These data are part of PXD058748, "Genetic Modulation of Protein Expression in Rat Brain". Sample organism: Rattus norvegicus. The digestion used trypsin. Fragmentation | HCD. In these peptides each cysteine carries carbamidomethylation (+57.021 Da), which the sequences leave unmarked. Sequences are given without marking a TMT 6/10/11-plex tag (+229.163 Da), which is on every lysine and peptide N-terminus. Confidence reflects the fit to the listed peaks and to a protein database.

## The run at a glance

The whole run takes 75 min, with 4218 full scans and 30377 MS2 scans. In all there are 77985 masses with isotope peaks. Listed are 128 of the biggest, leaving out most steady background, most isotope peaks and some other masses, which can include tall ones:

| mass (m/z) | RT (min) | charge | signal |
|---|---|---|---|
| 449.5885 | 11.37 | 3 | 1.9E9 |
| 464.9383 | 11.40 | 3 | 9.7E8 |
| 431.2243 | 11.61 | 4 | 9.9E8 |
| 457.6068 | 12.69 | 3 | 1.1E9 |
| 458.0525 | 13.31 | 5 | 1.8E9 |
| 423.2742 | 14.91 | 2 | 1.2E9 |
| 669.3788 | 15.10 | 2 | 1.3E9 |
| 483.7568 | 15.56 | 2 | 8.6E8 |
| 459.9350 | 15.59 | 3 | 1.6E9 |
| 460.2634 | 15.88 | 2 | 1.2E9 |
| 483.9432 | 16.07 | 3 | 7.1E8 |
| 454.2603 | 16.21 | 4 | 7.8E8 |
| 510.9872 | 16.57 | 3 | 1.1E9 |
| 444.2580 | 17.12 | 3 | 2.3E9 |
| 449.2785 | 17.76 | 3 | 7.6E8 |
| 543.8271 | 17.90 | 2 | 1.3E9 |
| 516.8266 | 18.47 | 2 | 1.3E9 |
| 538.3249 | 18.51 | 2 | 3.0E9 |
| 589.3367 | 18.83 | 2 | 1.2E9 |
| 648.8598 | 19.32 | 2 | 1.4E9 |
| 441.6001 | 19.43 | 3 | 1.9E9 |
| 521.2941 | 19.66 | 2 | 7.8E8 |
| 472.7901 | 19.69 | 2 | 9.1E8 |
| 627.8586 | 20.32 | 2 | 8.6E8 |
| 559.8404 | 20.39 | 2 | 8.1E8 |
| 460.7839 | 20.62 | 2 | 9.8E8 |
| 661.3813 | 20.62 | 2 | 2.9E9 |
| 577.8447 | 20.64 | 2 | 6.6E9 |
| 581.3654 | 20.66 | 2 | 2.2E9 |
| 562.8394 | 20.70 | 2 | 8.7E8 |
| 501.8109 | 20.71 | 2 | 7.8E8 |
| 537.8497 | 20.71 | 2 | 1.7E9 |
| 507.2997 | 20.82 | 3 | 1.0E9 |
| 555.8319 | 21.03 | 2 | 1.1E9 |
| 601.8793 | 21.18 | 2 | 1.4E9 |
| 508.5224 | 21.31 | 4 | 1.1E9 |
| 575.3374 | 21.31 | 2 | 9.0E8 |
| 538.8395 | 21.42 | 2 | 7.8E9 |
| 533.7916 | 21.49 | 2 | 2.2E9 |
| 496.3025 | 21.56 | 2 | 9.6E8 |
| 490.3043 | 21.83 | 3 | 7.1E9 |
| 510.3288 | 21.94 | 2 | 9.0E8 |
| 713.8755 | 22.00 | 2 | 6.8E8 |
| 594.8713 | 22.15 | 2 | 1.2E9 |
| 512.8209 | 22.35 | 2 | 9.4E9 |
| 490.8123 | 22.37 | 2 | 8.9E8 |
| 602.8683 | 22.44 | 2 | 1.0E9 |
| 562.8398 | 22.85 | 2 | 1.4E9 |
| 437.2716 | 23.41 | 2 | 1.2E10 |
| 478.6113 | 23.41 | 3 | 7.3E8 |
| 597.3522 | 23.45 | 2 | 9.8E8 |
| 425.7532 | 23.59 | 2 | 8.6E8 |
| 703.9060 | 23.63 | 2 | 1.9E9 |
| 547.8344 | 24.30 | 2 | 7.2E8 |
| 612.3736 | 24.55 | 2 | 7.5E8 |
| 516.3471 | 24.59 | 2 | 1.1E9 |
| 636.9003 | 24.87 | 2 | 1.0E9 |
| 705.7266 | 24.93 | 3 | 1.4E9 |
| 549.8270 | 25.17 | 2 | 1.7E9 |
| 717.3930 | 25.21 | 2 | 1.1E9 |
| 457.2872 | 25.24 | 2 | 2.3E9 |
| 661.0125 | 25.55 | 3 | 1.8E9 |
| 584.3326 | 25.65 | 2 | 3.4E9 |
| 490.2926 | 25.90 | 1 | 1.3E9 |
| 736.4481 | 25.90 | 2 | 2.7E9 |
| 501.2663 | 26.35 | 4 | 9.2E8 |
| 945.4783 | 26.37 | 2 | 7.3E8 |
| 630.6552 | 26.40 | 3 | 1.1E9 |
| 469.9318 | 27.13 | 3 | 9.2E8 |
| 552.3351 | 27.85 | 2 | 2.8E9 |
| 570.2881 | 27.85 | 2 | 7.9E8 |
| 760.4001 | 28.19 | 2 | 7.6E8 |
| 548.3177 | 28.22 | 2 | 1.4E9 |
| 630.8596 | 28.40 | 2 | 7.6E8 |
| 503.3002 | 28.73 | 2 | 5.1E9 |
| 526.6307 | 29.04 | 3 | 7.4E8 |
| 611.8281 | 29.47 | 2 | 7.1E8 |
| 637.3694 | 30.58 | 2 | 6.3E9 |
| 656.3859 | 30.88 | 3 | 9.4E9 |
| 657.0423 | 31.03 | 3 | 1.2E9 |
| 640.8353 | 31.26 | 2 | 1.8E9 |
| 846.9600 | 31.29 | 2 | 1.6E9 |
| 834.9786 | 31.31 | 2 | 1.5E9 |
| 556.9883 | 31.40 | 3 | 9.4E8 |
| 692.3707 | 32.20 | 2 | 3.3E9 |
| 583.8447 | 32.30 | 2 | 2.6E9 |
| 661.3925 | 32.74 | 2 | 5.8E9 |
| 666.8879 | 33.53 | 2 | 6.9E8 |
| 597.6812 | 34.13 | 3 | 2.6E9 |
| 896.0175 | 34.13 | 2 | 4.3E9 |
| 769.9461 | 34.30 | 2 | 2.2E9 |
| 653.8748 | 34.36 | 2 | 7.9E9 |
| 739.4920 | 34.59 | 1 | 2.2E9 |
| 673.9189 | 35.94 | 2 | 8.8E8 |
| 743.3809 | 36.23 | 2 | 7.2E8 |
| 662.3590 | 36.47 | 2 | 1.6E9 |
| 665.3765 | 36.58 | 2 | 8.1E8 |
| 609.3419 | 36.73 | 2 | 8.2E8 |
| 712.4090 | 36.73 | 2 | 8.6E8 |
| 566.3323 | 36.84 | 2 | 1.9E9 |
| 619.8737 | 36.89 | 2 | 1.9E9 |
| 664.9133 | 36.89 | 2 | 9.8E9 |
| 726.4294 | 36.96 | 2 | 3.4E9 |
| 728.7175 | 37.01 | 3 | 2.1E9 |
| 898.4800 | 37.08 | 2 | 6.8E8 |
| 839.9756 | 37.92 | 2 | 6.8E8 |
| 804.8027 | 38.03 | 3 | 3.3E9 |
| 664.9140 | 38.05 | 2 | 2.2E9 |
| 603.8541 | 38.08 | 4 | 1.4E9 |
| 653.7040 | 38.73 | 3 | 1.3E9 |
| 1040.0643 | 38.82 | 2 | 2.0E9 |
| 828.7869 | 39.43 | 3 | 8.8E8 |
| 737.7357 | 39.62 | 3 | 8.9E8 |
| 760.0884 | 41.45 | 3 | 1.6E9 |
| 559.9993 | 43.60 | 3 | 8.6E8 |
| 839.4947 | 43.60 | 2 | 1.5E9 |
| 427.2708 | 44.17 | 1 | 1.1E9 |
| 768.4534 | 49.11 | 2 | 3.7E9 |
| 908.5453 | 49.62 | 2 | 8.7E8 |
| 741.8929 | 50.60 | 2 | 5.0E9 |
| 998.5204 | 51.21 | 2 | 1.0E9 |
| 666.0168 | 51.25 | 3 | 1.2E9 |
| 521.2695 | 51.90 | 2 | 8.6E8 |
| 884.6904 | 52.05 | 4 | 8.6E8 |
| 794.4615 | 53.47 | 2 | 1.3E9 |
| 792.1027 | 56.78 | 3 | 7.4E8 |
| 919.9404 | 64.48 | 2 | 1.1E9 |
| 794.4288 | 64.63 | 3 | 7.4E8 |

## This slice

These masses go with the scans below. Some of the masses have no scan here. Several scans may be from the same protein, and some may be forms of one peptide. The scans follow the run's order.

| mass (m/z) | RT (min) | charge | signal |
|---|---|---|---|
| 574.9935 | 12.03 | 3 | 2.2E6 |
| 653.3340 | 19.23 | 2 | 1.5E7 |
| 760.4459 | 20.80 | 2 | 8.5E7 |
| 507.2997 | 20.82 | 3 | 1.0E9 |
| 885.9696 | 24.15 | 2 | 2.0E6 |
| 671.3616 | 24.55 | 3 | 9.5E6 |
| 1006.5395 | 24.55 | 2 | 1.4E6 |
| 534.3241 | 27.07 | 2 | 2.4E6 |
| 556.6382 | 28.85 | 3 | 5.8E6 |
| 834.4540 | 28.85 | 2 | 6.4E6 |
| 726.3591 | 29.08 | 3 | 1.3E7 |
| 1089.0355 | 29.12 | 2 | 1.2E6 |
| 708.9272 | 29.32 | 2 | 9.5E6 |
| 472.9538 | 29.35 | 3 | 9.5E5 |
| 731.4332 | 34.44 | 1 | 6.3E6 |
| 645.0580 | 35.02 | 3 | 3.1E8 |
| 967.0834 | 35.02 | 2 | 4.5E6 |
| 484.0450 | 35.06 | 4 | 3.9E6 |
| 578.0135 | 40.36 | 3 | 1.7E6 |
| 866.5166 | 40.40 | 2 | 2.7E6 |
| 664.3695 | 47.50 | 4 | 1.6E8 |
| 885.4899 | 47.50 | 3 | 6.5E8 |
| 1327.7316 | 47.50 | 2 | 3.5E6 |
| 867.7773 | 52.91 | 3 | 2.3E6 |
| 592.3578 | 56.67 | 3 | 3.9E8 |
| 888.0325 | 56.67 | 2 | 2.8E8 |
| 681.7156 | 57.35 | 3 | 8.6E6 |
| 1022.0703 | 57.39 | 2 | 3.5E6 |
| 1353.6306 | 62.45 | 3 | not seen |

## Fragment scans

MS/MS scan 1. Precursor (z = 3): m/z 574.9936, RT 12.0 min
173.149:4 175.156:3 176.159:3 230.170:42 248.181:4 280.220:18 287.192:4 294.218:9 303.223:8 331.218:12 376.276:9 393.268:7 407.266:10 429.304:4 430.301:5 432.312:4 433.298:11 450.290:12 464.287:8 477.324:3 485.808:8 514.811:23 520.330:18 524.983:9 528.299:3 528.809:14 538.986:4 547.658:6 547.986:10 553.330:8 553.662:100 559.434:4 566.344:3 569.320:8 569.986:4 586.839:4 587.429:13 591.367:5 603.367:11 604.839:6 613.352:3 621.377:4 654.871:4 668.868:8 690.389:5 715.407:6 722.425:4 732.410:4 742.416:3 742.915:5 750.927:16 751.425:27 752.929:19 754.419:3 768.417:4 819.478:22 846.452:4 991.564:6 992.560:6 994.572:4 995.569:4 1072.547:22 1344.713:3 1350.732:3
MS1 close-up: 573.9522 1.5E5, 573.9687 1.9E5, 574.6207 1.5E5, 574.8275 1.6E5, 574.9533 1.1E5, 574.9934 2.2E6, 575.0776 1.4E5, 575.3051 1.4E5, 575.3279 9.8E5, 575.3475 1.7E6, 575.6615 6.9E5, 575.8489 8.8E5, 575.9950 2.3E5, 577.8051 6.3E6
Assignments:
- whole tag, 230.170
- b1²⁺, 294.218
- y1, 376.276
- b3²⁺, 407.266
- y2, 433.298
- b4²⁺, 464.287
- y3, 520.330
- b5²⁺, 528.809
- precursor-CH4SO³⁺, 553.662
- a1, 559.434
- precursor-NH3³⁺, 569.320
- b1, 587.429
- y4-CH4SO, 603.367
- y5-CH4SO, 732.410
- y6-CH4SO, 846.452
- y8-CH4SO, 1072.547
Proposed peptide: KPENEM[Oxidation]SGK (prob. 0.99)

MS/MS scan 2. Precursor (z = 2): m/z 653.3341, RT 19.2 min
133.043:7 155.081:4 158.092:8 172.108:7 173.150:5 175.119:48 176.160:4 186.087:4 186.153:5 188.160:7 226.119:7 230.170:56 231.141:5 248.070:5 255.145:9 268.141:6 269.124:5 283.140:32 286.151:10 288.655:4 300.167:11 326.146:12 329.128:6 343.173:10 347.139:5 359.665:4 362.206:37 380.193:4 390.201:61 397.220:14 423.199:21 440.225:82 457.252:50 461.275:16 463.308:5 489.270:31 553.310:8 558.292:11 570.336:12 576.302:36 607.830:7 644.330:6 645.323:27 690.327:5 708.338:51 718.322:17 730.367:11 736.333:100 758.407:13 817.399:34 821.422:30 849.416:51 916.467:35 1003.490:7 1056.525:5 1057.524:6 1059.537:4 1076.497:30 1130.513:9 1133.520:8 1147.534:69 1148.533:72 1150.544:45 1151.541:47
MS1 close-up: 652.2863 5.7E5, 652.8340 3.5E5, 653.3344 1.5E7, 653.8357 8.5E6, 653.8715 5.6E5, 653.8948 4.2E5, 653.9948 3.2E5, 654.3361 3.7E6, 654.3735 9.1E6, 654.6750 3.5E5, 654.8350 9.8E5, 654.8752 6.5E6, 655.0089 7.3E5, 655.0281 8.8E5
Assignments:
- Imm-C(cam), 133.043
- int. PG, 155.081
- y1-NH3, 158.092
- y1, 175.119
- int. GQ, 186.087
- whole tag, 230.170
- int. SC, 248.070
- int. PGQ, 283.140
- y2-NH3, 286.151
- int. VSC-H2O, 329.128
- y3-NH3, 343.173
- int. VSC, 347.139
- a1, 362.206
- b1, 390.201
- y4-NH3, 440.225
- y4, 457.252
- a2, 461.275
- b2, 489.270
- y5-NH3, 553.310
- b3-H2O, 558.292
- y5, 570.336
- b3, 576.302
- precursor-H2O²⁺, 644.330
- a4, 708.338
- b4-H2O, 718.322
- y6, 730.367
- b4, 736.333
- y7, 817.399
- a5, 821.422
- b5, 849.416
- y8, 916.467
- b7, 1003.490
Proposed peptide: CVSCLPGQR (prob. 0.99)

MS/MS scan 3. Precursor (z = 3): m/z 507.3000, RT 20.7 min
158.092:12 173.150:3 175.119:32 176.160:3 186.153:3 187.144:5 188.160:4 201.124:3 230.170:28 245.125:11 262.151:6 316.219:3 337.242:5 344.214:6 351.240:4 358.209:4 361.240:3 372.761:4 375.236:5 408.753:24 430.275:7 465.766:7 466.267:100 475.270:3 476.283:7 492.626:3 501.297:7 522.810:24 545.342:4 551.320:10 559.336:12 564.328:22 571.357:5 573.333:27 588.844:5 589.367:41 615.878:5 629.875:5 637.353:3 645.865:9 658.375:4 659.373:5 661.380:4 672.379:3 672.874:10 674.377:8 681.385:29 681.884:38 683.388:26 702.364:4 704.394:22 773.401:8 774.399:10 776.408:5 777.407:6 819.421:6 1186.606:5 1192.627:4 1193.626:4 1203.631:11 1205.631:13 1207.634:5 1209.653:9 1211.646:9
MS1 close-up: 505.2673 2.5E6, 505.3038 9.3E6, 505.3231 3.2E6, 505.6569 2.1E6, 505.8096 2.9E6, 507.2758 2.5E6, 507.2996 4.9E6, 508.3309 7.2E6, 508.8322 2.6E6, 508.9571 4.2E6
Assignments:
- y1-NH3, 158.092
- y1, 175.119
- int. LS, 201.124
- whole tag, 230.170
- y2-NH3, 245.125
- y2, 262.151
- a1, 316.219
- b1, 344.214
- b2²⁺, 351.240
- y3-NH3, 358.209
- y3, 375.236
- b3²⁺, 408.753
- b4²⁺, 466.267
- y4, 476.283
- precursor-H2O³⁺, 501.297
- b5²⁺, 522.810
- b6-H2O²⁺, 564.328
- y5-H2O, 571.357
- b6²⁺, 573.333
- y8²⁺, 588.844
- y5, 589.367
- b7²⁺, 629.875
- y6, 704.394
- y7, 819.421
Proposed peptide: NKDDLTLSR (prob. 0.99)

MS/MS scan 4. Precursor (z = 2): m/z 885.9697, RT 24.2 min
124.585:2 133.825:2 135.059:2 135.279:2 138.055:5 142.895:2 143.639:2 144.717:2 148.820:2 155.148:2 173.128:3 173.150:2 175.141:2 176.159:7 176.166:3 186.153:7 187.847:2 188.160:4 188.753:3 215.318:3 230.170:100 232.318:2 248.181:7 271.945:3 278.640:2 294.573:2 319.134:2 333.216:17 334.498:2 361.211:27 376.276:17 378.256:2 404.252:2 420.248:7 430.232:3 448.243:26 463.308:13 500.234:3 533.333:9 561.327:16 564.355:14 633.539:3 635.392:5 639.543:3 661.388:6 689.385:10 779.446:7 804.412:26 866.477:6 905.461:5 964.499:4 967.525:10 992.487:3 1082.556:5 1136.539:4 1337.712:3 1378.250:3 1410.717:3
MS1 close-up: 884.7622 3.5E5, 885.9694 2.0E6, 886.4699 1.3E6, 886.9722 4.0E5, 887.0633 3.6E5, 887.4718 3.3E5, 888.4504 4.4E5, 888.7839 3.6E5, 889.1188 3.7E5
Assignments:
- whole tag, 230.170
- a1, 333.216
- b1, 361.211
- y1, 376.276
- a2, 420.248
- b2-H2O, 430.232
- b2, 448.243
- y2, 463.308
- a3, 533.333
- b3, 561.327
- y3, 564.355
- y4, 635.392
- a4, 661.388
- b4, 689.385
- y6, 779.446
- b5, 804.412
- y7, 866.477
- b6, 905.461
- a7, 964.499
- y8, 967.525
- b7, 992.487
- y9, 1082.556
- b9, 1136.539
- y12, 1410.717
Proposed peptide: MSLQDTSGSATSK (prob. 0.99)

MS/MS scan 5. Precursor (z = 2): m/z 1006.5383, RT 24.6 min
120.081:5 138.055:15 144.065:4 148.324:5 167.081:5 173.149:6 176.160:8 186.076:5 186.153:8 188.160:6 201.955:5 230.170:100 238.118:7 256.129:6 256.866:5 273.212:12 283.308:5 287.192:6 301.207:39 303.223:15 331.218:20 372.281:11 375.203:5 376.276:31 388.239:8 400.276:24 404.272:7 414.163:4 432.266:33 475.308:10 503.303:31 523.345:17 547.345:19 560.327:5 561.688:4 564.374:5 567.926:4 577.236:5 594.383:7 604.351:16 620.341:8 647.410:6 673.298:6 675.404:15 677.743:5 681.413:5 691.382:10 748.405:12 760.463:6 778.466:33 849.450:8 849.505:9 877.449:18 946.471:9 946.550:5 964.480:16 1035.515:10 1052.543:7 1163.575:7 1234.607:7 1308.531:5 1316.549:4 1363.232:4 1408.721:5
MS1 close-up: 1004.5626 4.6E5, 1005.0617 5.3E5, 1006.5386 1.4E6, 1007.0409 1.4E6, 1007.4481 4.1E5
Assignments:
- Imm-F, 120.081
- whole tag, 230.170
- int. APS-H2O, 238.118
- int. APS, 256.129
- a1, 303.223
- b1, 331.218
- y1, 376.276
- a2, 404.272
- b2, 432.266
- a3, 475.308
- b3, 503.303
- y2, 523.345
- y3, 594.383
- b4, 604.351
- y4, 681.413
- b5, 691.382
- b6, 748.405
- y5-H2O, 760.463
- y5, 778.466
- a7, 849.450
- y6, 849.505
- b7, 877.449
- b8-H2O, 946.471
- b8, 964.480
- b9, 1035.515
- b10, 1163.575
- b11, 1234.607
- y12, 1408.721
Proposed peptide: TTATSGESAQAPSAFK (prob. 0.99)

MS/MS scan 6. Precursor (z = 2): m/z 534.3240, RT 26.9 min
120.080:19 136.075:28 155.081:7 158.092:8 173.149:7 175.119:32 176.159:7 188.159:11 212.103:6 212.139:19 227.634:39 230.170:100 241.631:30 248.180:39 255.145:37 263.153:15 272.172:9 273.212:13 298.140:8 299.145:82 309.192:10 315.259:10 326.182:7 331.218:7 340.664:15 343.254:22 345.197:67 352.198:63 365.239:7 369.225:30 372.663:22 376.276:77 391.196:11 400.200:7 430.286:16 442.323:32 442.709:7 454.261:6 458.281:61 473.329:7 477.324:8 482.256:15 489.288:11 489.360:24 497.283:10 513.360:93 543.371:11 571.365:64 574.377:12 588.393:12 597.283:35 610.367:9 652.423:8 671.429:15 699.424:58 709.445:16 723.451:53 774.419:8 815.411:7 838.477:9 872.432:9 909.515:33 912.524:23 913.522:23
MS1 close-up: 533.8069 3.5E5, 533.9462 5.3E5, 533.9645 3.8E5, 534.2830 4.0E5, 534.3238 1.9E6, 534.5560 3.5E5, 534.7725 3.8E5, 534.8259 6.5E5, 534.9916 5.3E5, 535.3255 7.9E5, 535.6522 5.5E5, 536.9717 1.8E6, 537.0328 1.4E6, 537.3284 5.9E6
Assignments:
- y1-NH3, 158.092
- y1, 175.119
- whole tag, 230.170
- y2-NH3, 255.145
- y2, 272.172
- b1, 345.197
- y3-NH3, 352.198
- y3, 369.225
- a2, 430.286
- b2, 458.281
- y4, 497.283
- a3, 543.371
- b3, 571.365
- y5, 610.367
- a4, 671.429
- b4, 699.424
- y6, 723.451
Proposed peptide: DLLQPPR (prob. 0.99)

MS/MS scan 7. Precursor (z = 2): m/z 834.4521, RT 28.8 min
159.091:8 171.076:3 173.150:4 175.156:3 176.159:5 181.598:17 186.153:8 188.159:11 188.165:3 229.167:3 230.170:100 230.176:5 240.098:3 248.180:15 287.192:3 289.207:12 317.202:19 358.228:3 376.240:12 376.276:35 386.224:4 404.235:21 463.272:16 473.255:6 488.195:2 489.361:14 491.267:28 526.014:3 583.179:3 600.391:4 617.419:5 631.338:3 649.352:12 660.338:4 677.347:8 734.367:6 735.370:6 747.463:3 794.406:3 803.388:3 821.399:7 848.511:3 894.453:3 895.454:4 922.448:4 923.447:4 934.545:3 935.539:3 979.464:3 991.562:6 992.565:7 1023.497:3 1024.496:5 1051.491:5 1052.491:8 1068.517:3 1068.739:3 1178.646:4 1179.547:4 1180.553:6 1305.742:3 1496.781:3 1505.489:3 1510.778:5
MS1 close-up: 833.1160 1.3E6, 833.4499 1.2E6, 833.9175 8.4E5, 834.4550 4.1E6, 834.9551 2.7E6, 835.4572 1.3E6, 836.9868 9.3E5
Assignments:
- Imm-W, 159.091
- whole tag, 230.170
- a1, 289.207
- b1, 317.202
- a2, 376.240
- y1, 376.276
- b2-H2O, 386.224
- b2, 404.235
- a3, 463.272
- b3-H2O, 473.255
- y2, 489.361
- b3, 491.267
- y3-NH3, 600.391
- y3, 617.419
- a4, 649.352
- b4, 677.347
- b5, 734.367
- b6-H2O, 803.388
- b6, 821.399
- a7, 894.453
- b7, 922.448
- b7 13C, 923.447
- y6, 934.545
- y7, 991.562
- y7 13C, 992.565
- a8, 1023.497
- b8, 1051.491
- b9, 1179.547
Proposed peptide: SSSWGSTEQLK (prob. 0.99)

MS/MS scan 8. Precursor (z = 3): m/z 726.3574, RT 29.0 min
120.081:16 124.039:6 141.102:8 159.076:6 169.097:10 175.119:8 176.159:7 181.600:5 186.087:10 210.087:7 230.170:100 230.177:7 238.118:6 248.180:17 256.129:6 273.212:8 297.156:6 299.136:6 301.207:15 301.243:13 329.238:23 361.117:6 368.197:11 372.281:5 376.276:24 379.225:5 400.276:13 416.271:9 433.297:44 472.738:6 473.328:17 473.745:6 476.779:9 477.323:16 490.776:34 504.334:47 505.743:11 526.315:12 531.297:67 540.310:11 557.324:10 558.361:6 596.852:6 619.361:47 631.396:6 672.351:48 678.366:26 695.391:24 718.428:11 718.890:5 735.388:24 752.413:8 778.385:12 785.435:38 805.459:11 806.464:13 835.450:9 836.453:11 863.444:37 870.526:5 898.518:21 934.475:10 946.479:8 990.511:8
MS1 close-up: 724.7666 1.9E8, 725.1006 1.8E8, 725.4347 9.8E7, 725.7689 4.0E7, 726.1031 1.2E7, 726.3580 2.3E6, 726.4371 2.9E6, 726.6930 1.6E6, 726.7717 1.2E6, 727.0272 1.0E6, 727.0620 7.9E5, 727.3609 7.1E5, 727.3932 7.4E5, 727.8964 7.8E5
Assignments:
- Imm-F, 120.081
- whole tag, 230.170
- a1, 301.243
- b1, 329.238
- y1, 376.276
- b2, 416.271
- y2, 433.297
- y3, 504.334
- b3, 531.297
- y4, 619.361
- b4, 678.366
- y5, 718.428
- b5, 735.388
- y6, 805.459
- a6, 835.450
- b6, 863.444
- b7-CH4SO, 946.479
Proposed peptide: VSDFGQM[Oxidation]ASGM[Oxidation]SVDAGK (prob. 0.99)

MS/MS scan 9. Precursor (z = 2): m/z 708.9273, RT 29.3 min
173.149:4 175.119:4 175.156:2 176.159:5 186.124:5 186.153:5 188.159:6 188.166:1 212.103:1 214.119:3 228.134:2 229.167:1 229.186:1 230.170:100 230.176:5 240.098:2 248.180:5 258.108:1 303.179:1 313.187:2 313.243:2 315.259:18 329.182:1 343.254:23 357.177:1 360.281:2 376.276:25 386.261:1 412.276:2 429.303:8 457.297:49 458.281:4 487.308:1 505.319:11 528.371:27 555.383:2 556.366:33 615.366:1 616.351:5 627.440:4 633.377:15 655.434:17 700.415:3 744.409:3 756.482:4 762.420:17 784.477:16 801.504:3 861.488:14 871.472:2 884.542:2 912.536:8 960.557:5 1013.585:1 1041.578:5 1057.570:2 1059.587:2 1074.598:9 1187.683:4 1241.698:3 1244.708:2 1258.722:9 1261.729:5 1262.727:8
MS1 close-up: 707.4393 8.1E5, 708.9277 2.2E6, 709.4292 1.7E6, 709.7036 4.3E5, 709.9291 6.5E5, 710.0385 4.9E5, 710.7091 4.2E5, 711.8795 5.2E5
Assignments:
- int. NV-CO, 186.124
- int. NV, 214.119
- whole tag, 230.170
- int. EQ-H2O, 240.098
- int. EQ, 258.108
- int. NVV, 313.187
- a1, 315.259
- b1, 343.254
- int. VEQ, 357.177
- y1, 376.276
- a2, 429.303
- b2, 457.297
- y2-H2O, 487.308
- y2, 505.319
- a3, 528.371
- b3, 556.366
- y3-H2O, 615.366
- y3-NH3, 616.351
- a4, 627.440
- y3, 633.377
- b4, 655.434
- precursor-NH3²⁺, 700.415
- y4-H2O, 744.409
- a5, 756.482
- y4, 762.420
- b5, 784.477
- y5, 861.488
- a6, 884.542
- b6, 912.536
- y6, 960.557
- a7, 1013.585
- b7, 1041.578
- y7-NH3, 1057.570
- y7, 1074.598
Proposed peptide: LNVVEQEK (prob. 0.99)

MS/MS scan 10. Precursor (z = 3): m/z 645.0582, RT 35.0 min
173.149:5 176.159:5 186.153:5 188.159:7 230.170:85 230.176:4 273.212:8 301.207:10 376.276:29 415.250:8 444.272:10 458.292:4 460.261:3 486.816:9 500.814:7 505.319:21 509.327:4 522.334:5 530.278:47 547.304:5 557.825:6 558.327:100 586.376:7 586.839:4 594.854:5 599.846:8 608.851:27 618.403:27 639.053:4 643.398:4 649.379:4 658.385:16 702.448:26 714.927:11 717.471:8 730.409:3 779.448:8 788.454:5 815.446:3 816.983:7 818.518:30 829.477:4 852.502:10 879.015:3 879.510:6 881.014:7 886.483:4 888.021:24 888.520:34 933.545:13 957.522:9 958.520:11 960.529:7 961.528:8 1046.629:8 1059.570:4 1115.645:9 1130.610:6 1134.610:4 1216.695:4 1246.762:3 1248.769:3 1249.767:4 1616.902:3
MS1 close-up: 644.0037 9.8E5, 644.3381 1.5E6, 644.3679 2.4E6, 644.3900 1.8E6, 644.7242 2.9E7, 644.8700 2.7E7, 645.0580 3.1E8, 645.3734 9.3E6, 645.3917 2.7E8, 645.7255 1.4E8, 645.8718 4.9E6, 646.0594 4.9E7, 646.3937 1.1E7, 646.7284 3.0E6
Assignments:
- whole tag, 230.170
- a1, 273.212
- b1, 301.207
- y1, 376.276
- b2, 415.250
- b4²⁺, 444.272
- b5²⁺, 500.814
- y2, 505.319
- b3, 530.278
- b6²⁺, 558.327
- int. DKL, 586.376
- b7-H2O²⁺, 599.846
- b7²⁺, 608.851
- y3, 618.403
- precursor-H2O³⁺, 639.053
- b8-H2O²⁺, 649.379
- b8²⁺, 658.385
- y8²⁺, 702.448
- b9²⁺, 714.927
- y4, 717.471
- b10²⁺, 779.448
- y10²⁺, 816.983
- y5, 818.518
- y6, 933.545
- y7, 1046.629
- b6, 1115.645
- b7, 1216.695
Proposed peptide: ANDKLDTVLEK (prob. 0.99)

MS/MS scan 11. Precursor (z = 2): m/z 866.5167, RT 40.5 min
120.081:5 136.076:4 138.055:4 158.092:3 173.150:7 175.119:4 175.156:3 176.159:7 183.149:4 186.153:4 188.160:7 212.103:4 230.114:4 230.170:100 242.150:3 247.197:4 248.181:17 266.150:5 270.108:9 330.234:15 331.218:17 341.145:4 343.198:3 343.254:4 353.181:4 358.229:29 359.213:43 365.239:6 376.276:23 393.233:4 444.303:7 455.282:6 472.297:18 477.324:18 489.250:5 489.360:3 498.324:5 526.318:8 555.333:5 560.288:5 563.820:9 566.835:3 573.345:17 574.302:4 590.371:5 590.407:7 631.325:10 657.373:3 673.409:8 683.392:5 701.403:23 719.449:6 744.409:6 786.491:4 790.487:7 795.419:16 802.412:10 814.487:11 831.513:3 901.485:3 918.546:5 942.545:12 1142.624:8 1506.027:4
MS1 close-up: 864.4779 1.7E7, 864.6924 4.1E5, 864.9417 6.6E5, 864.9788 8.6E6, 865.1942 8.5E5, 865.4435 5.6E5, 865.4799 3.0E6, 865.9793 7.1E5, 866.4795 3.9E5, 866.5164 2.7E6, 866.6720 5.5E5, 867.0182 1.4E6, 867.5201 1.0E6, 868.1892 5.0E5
Assignments:
- whole tag, 230.170
- a1, 331.218
- int. ITQ, 343.198
- b1, 359.213
- y1, 376.276
- a2, 444.303
- b2, 472.297
- y2, 477.324
- b3-H2O, 555.333
- b3, 573.345
- y3, 590.407
- a4, 673.409
- b4-H2O, 683.392
- b4, 701.403
- y4, 719.449
- a5, 786.491
- y5, 790.487
- b5, 814.487
- y6, 918.546
- b6, 942.545
- b8, 1142.624
Proposed peptide: EITQLQAEITK (prob. 0.99)

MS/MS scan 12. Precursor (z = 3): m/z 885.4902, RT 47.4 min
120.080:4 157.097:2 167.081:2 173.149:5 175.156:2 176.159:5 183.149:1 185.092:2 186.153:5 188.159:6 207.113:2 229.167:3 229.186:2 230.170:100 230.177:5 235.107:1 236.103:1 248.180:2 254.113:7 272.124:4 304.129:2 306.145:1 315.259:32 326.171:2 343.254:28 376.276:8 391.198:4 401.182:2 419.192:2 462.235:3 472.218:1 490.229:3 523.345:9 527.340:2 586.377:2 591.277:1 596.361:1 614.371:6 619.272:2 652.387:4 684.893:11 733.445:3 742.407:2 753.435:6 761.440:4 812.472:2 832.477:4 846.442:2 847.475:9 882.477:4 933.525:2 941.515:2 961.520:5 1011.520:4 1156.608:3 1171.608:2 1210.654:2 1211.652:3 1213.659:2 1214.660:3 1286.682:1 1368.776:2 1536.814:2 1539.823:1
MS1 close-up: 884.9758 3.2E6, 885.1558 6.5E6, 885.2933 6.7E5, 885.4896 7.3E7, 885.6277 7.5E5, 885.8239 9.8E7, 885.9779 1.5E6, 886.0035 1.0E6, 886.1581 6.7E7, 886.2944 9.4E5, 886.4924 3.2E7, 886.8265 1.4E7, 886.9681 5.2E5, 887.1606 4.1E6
Assignments:
- Imm-F, 120.080
- int. PS-CO, 157.097
- int. PS-H2O, 167.081
- int. PS, 185.092
- int. SF-CO, 207.113
- whole tag, 230.170
- int. SF, 235.107
- int. PSS-H2O, 254.113
- int. PSS, 272.124
- int. SFA, 306.145
- a1, 315.259
- int. PLD, 326.171
- b1, 343.254
- y1, 376.276
- int. PSSF, 419.192
- int. PSSFA, 490.229
- y2, 523.345
- b3, 527.340
- a4, 586.377
- b4-H2O, 596.361
- b4, 614.371
- int. PSSFAE, 619.272
- y3, 652.387
- y7²⁺, 684.893
- a5, 733.445
- y8²⁺, 742.407
- y4, 753.435
- b5, 761.440
- int. PLDKE, 812.472
- b6, 832.477
- y10²⁺, 847.475
- y5, 882.477
- a7, 933.525
- int. PLDKEE, 941.515
- b7, 961.520
- y6, 1011.520
- y16²⁺, 1156.608
- b10, 1286.682
- y7, 1368.776
Proposed peptide: LPSSFAEPLDKEETEFK (prob. 0.99)

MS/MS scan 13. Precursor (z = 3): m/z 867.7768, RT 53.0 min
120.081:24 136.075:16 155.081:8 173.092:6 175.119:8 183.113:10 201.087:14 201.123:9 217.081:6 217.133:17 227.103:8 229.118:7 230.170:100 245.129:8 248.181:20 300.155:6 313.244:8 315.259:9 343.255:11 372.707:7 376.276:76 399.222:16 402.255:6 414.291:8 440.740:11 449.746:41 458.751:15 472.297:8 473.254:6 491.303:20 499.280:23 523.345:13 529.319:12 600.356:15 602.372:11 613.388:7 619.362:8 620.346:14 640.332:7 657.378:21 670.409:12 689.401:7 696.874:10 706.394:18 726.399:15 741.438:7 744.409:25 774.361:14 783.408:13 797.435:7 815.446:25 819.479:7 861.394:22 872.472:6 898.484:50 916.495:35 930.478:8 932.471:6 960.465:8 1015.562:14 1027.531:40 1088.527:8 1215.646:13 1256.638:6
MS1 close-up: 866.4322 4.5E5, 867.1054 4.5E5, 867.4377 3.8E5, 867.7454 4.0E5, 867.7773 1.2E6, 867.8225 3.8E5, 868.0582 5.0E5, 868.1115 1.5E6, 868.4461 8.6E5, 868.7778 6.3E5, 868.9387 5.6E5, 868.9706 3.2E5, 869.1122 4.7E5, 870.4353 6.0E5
Assignments:
- Imm-F, 120.081
- Imm-Y, 136.075
- int. AT-H2O, 155.081
- int. AT, 173.092
- int. TV-H2O, 183.113
- int. AE, 201.087
- int. TV, 201.123
- int. PF-CO, 217.133
- int. EV, 229.118
- whole tag, 230.170
- int. PF, 245.129
- int. VAE, 300.155
- a1, 315.259
- b1, 343.255
- y1, 376.276
- int. VAEV, 399.222
- b2, 472.297
- y2, 491.303
- b3, 529.319
- b4, 600.356
- y3, 620.346
- b5, 657.378
- b6-H2O, 726.399
- b6, 744.409
- y4, 783.408
- b7-H2O, 797.435
- b7, 815.446
- b8-H2O, 898.484
- b8, 916.495
- y5, 930.478
- b9, 1015.562
- y6, 1027.531
- b11, 1215.646
Proposed peptide: LEGAGSATVAEVEMPFYEDK (prob. 0.99)

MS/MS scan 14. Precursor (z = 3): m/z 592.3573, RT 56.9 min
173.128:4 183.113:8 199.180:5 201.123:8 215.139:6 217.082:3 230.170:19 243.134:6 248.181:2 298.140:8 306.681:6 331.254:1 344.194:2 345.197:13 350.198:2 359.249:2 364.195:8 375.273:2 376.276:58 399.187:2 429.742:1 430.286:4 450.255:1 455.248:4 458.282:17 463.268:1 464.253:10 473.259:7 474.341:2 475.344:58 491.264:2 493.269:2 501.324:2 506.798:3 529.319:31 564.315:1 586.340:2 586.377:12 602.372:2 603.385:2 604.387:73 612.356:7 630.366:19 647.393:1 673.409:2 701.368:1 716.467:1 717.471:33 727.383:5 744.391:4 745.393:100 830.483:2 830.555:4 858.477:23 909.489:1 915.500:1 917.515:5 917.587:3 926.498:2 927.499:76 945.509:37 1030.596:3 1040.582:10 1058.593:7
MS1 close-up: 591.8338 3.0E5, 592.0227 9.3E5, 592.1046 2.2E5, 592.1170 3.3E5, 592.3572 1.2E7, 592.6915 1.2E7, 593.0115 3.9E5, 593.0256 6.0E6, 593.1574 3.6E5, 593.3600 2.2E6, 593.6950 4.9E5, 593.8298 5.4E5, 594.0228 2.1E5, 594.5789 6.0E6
Assignments:
- int. LS-CO, 173.128
- int. LS-H2O, 183.113
- int. LS, 201.123
- int. IE-CO, 215.139
- int. TD, 217.082
- whole tag, 230.170
- int. IE, 243.134
- b1, 345.197
- y1-NH3, 359.249
- y1, 376.276
- a2, 430.286
- b2, 458.282
- y2, 475.344
- a3, 501.324
- b3, 529.319
- y3-H2O, 586.377
- a4, 602.372
- y3, 604.387
- b4-H2O, 612.356
- b4, 630.366
- y4, 717.471
- b5-H2O, 727.383
- b5, 745.393
- a6, 830.483
- y5, 830.555
- b6, 858.477
- a7, 917.515
- y6, 917.587
- b7-H2O, 927.499
- b7, 945.509
- a8, 1030.596
- b8-H2O, 1040.582
- b8, 1058.593
Proposed peptide: DLATDLSLIEVK (prob. 0.99)

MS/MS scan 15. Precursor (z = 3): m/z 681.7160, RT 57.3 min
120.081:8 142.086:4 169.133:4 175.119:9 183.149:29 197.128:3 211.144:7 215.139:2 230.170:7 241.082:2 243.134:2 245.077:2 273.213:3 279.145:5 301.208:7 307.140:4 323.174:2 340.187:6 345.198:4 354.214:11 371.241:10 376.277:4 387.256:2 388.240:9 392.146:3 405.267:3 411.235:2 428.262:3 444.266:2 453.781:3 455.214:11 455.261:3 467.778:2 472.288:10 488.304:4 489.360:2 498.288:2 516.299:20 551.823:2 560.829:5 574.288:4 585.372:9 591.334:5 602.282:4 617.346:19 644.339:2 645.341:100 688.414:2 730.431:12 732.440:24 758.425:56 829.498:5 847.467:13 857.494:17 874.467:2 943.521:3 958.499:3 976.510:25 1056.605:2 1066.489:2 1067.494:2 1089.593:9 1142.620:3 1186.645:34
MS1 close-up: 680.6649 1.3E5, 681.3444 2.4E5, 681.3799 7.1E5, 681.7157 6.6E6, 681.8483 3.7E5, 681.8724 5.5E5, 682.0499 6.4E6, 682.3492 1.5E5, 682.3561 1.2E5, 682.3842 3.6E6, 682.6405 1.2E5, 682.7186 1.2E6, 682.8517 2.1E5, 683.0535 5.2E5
Assignments:
- Imm-F, 120.081
- int. VP-CO, 169.133
- y1, 175.119
- int. PI-CO, 183.149
- int. VP, 197.128
- int. PI, 211.144
- int. IT, 215.139
- whole tag, 230.170
- int. EL, 243.134
- int. ED, 245.077
- a1, 273.213
- b1, 301.208
- int. PIE, 340.187
- y3-NH3, 354.214
- y3, 371.241
- b2, 388.240
- int. EDF, 392.146
- int. PIED, 455.214
- y4-NH3, 455.261
- y4, 472.288
- a3, 488.304
- b3-H2O, 498.288
- b3, 516.299
- y5, 585.372
- int. PIEDF, 602.282
- a4, 617.346
- b4, 645.341
- a5, 730.431
- y6, 732.440
- b5, 758.425
- a6, 829.498
- y7, 847.467
- b6, 857.494
- y8-H2O, 958.499
- y8, 976.510
- y9, 1089.593
- y10, 1186.645
Proposed peptide: ASQELVPIEDFITPVR (prob. 0.99)

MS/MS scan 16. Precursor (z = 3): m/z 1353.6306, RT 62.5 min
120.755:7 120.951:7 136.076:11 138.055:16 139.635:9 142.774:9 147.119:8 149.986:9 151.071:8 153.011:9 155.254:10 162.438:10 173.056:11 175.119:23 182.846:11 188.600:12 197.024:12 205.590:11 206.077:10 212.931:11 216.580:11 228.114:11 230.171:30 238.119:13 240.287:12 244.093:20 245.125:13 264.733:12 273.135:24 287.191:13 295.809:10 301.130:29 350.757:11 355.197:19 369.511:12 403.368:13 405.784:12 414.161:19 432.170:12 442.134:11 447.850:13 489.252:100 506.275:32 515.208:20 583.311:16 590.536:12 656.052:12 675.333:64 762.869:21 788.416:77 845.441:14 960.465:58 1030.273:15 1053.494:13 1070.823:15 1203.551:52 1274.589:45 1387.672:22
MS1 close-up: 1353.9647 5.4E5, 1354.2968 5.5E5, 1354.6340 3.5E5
Assignments:
- Imm-Y, 136.076
- int. GD, 173.056
- y1, 175.119
- whole tag, 230.171
- int. DQ, 244.093
- y2-NH3, 245.125
- int. HY-CO, 273.135
- b1, 287.191
- int. HY, 301.130
- int. PASV, 355.197
- b3, 489.252
- y4, 506.275
- int. PASVVE, 583.311
- b4, 675.333
- b12²⁺, 762.869
- b5, 788.416
- b6, 845.441
- b7, 960.465
- y19-H2O²⁺, 1053.494
- b9, 1203.551
- b10, 1274.589
- b11, 1387.672
Proposed peptide: GSDWLGDQDAIHYM[Oxidation]TEQAPASVVELENYGMPFSR (prob. 0.45); GSDWLGDQDAIHYMTEQAPASVVELENYGM[Oxidation]PFSR (prob. 0.45)

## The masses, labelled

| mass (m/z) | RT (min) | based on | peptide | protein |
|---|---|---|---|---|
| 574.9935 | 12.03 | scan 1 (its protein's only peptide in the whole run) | KPENEM[Oxidation]SGK | Limch1 (rests on one peptide) |
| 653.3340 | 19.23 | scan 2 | CVSCLPGQR | Tln1 |
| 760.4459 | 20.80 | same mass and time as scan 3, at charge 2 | NKDDLTLSR | Map2 |
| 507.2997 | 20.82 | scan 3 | NKDDLTLSR | Map2 |
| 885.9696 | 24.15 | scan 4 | MSLQDTSGSATSK | Map2 |
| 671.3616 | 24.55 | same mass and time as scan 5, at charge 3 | TTATSGESAQAPSAFK | Map2 |
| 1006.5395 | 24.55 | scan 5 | TTATSGESAQAPSAFK | Map2 |
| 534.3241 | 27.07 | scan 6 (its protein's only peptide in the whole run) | DLLQPPR | Poglut3 (rests on one peptide) |
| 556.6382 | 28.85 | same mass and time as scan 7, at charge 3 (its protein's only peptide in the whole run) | SSSWGSTEQLK | Fam117b (rests on one peptide) |
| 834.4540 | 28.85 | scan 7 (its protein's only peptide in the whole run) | SSSWGSTEQLK | Fam117b (rests on one peptide) |
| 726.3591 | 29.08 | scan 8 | VSDFGQM[Oxidation]ASGM[Oxidation]SVDAGK | Map2 |
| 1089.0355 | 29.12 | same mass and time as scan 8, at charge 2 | VSDFGQM[Oxidation]ASGM[Oxidation]SVDAGK | Map2 |
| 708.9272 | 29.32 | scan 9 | LNVVEQEK | Eno1 |
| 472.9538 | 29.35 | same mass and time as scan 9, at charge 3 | LNVVEQEK | Eno1 |
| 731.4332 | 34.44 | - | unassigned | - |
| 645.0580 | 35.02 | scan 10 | ANDKLDTVLEK | Map2 |
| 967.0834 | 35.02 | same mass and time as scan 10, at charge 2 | ANDKLDTVLEK | Map2 |
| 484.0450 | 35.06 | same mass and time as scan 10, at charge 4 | ANDKLDTVLEK | Map2 |
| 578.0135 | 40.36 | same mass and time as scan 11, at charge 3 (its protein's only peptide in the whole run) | EITQLQAEITK | Hap1 (rests on one peptide) |
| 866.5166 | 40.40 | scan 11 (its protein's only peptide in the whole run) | EITQLQAEITK | Hap1 (rests on one peptide) |
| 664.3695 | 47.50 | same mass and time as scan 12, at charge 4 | LPSSFAEPLDKEETEFK | Map2 |
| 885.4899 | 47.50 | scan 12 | LPSSFAEPLDKEETEFK | Map2 |
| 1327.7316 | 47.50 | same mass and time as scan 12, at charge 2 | LPSSFAEPLDKEETEFK | Map2 |
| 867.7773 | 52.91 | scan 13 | LEGAGSATVAEVEMPFYEDK | Map2 |
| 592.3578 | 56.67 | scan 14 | DLATDLSLIEVK | Map2 |
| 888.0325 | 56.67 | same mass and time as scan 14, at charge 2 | DLATDLSLIEVK | Map2 |
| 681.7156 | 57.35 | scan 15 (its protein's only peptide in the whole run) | ASQELVPIEDFITPVR | Mrpl40 (rests on one peptide) |
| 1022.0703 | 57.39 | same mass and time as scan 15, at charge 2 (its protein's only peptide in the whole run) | ASQELVPIEDFITPVR | Mrpl40 (rests on one peptide) |
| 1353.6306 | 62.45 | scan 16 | GSDWLGDQDAIHYM[Oxidation]TEQAPASVVELENYGMPFSR (site uncertain) | Sdha |

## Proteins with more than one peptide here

- Scans 3, 4, 5, 8, 10, 12, 13 and 14: 8 peptides of Microtubule-associated protein 2 (Map2, P15146). These scans cover residues 167-183, 352-364, 547-566, 680-688, 910-921, 959-969, 1057-1073 and 1513-1528 of its 1861 residues.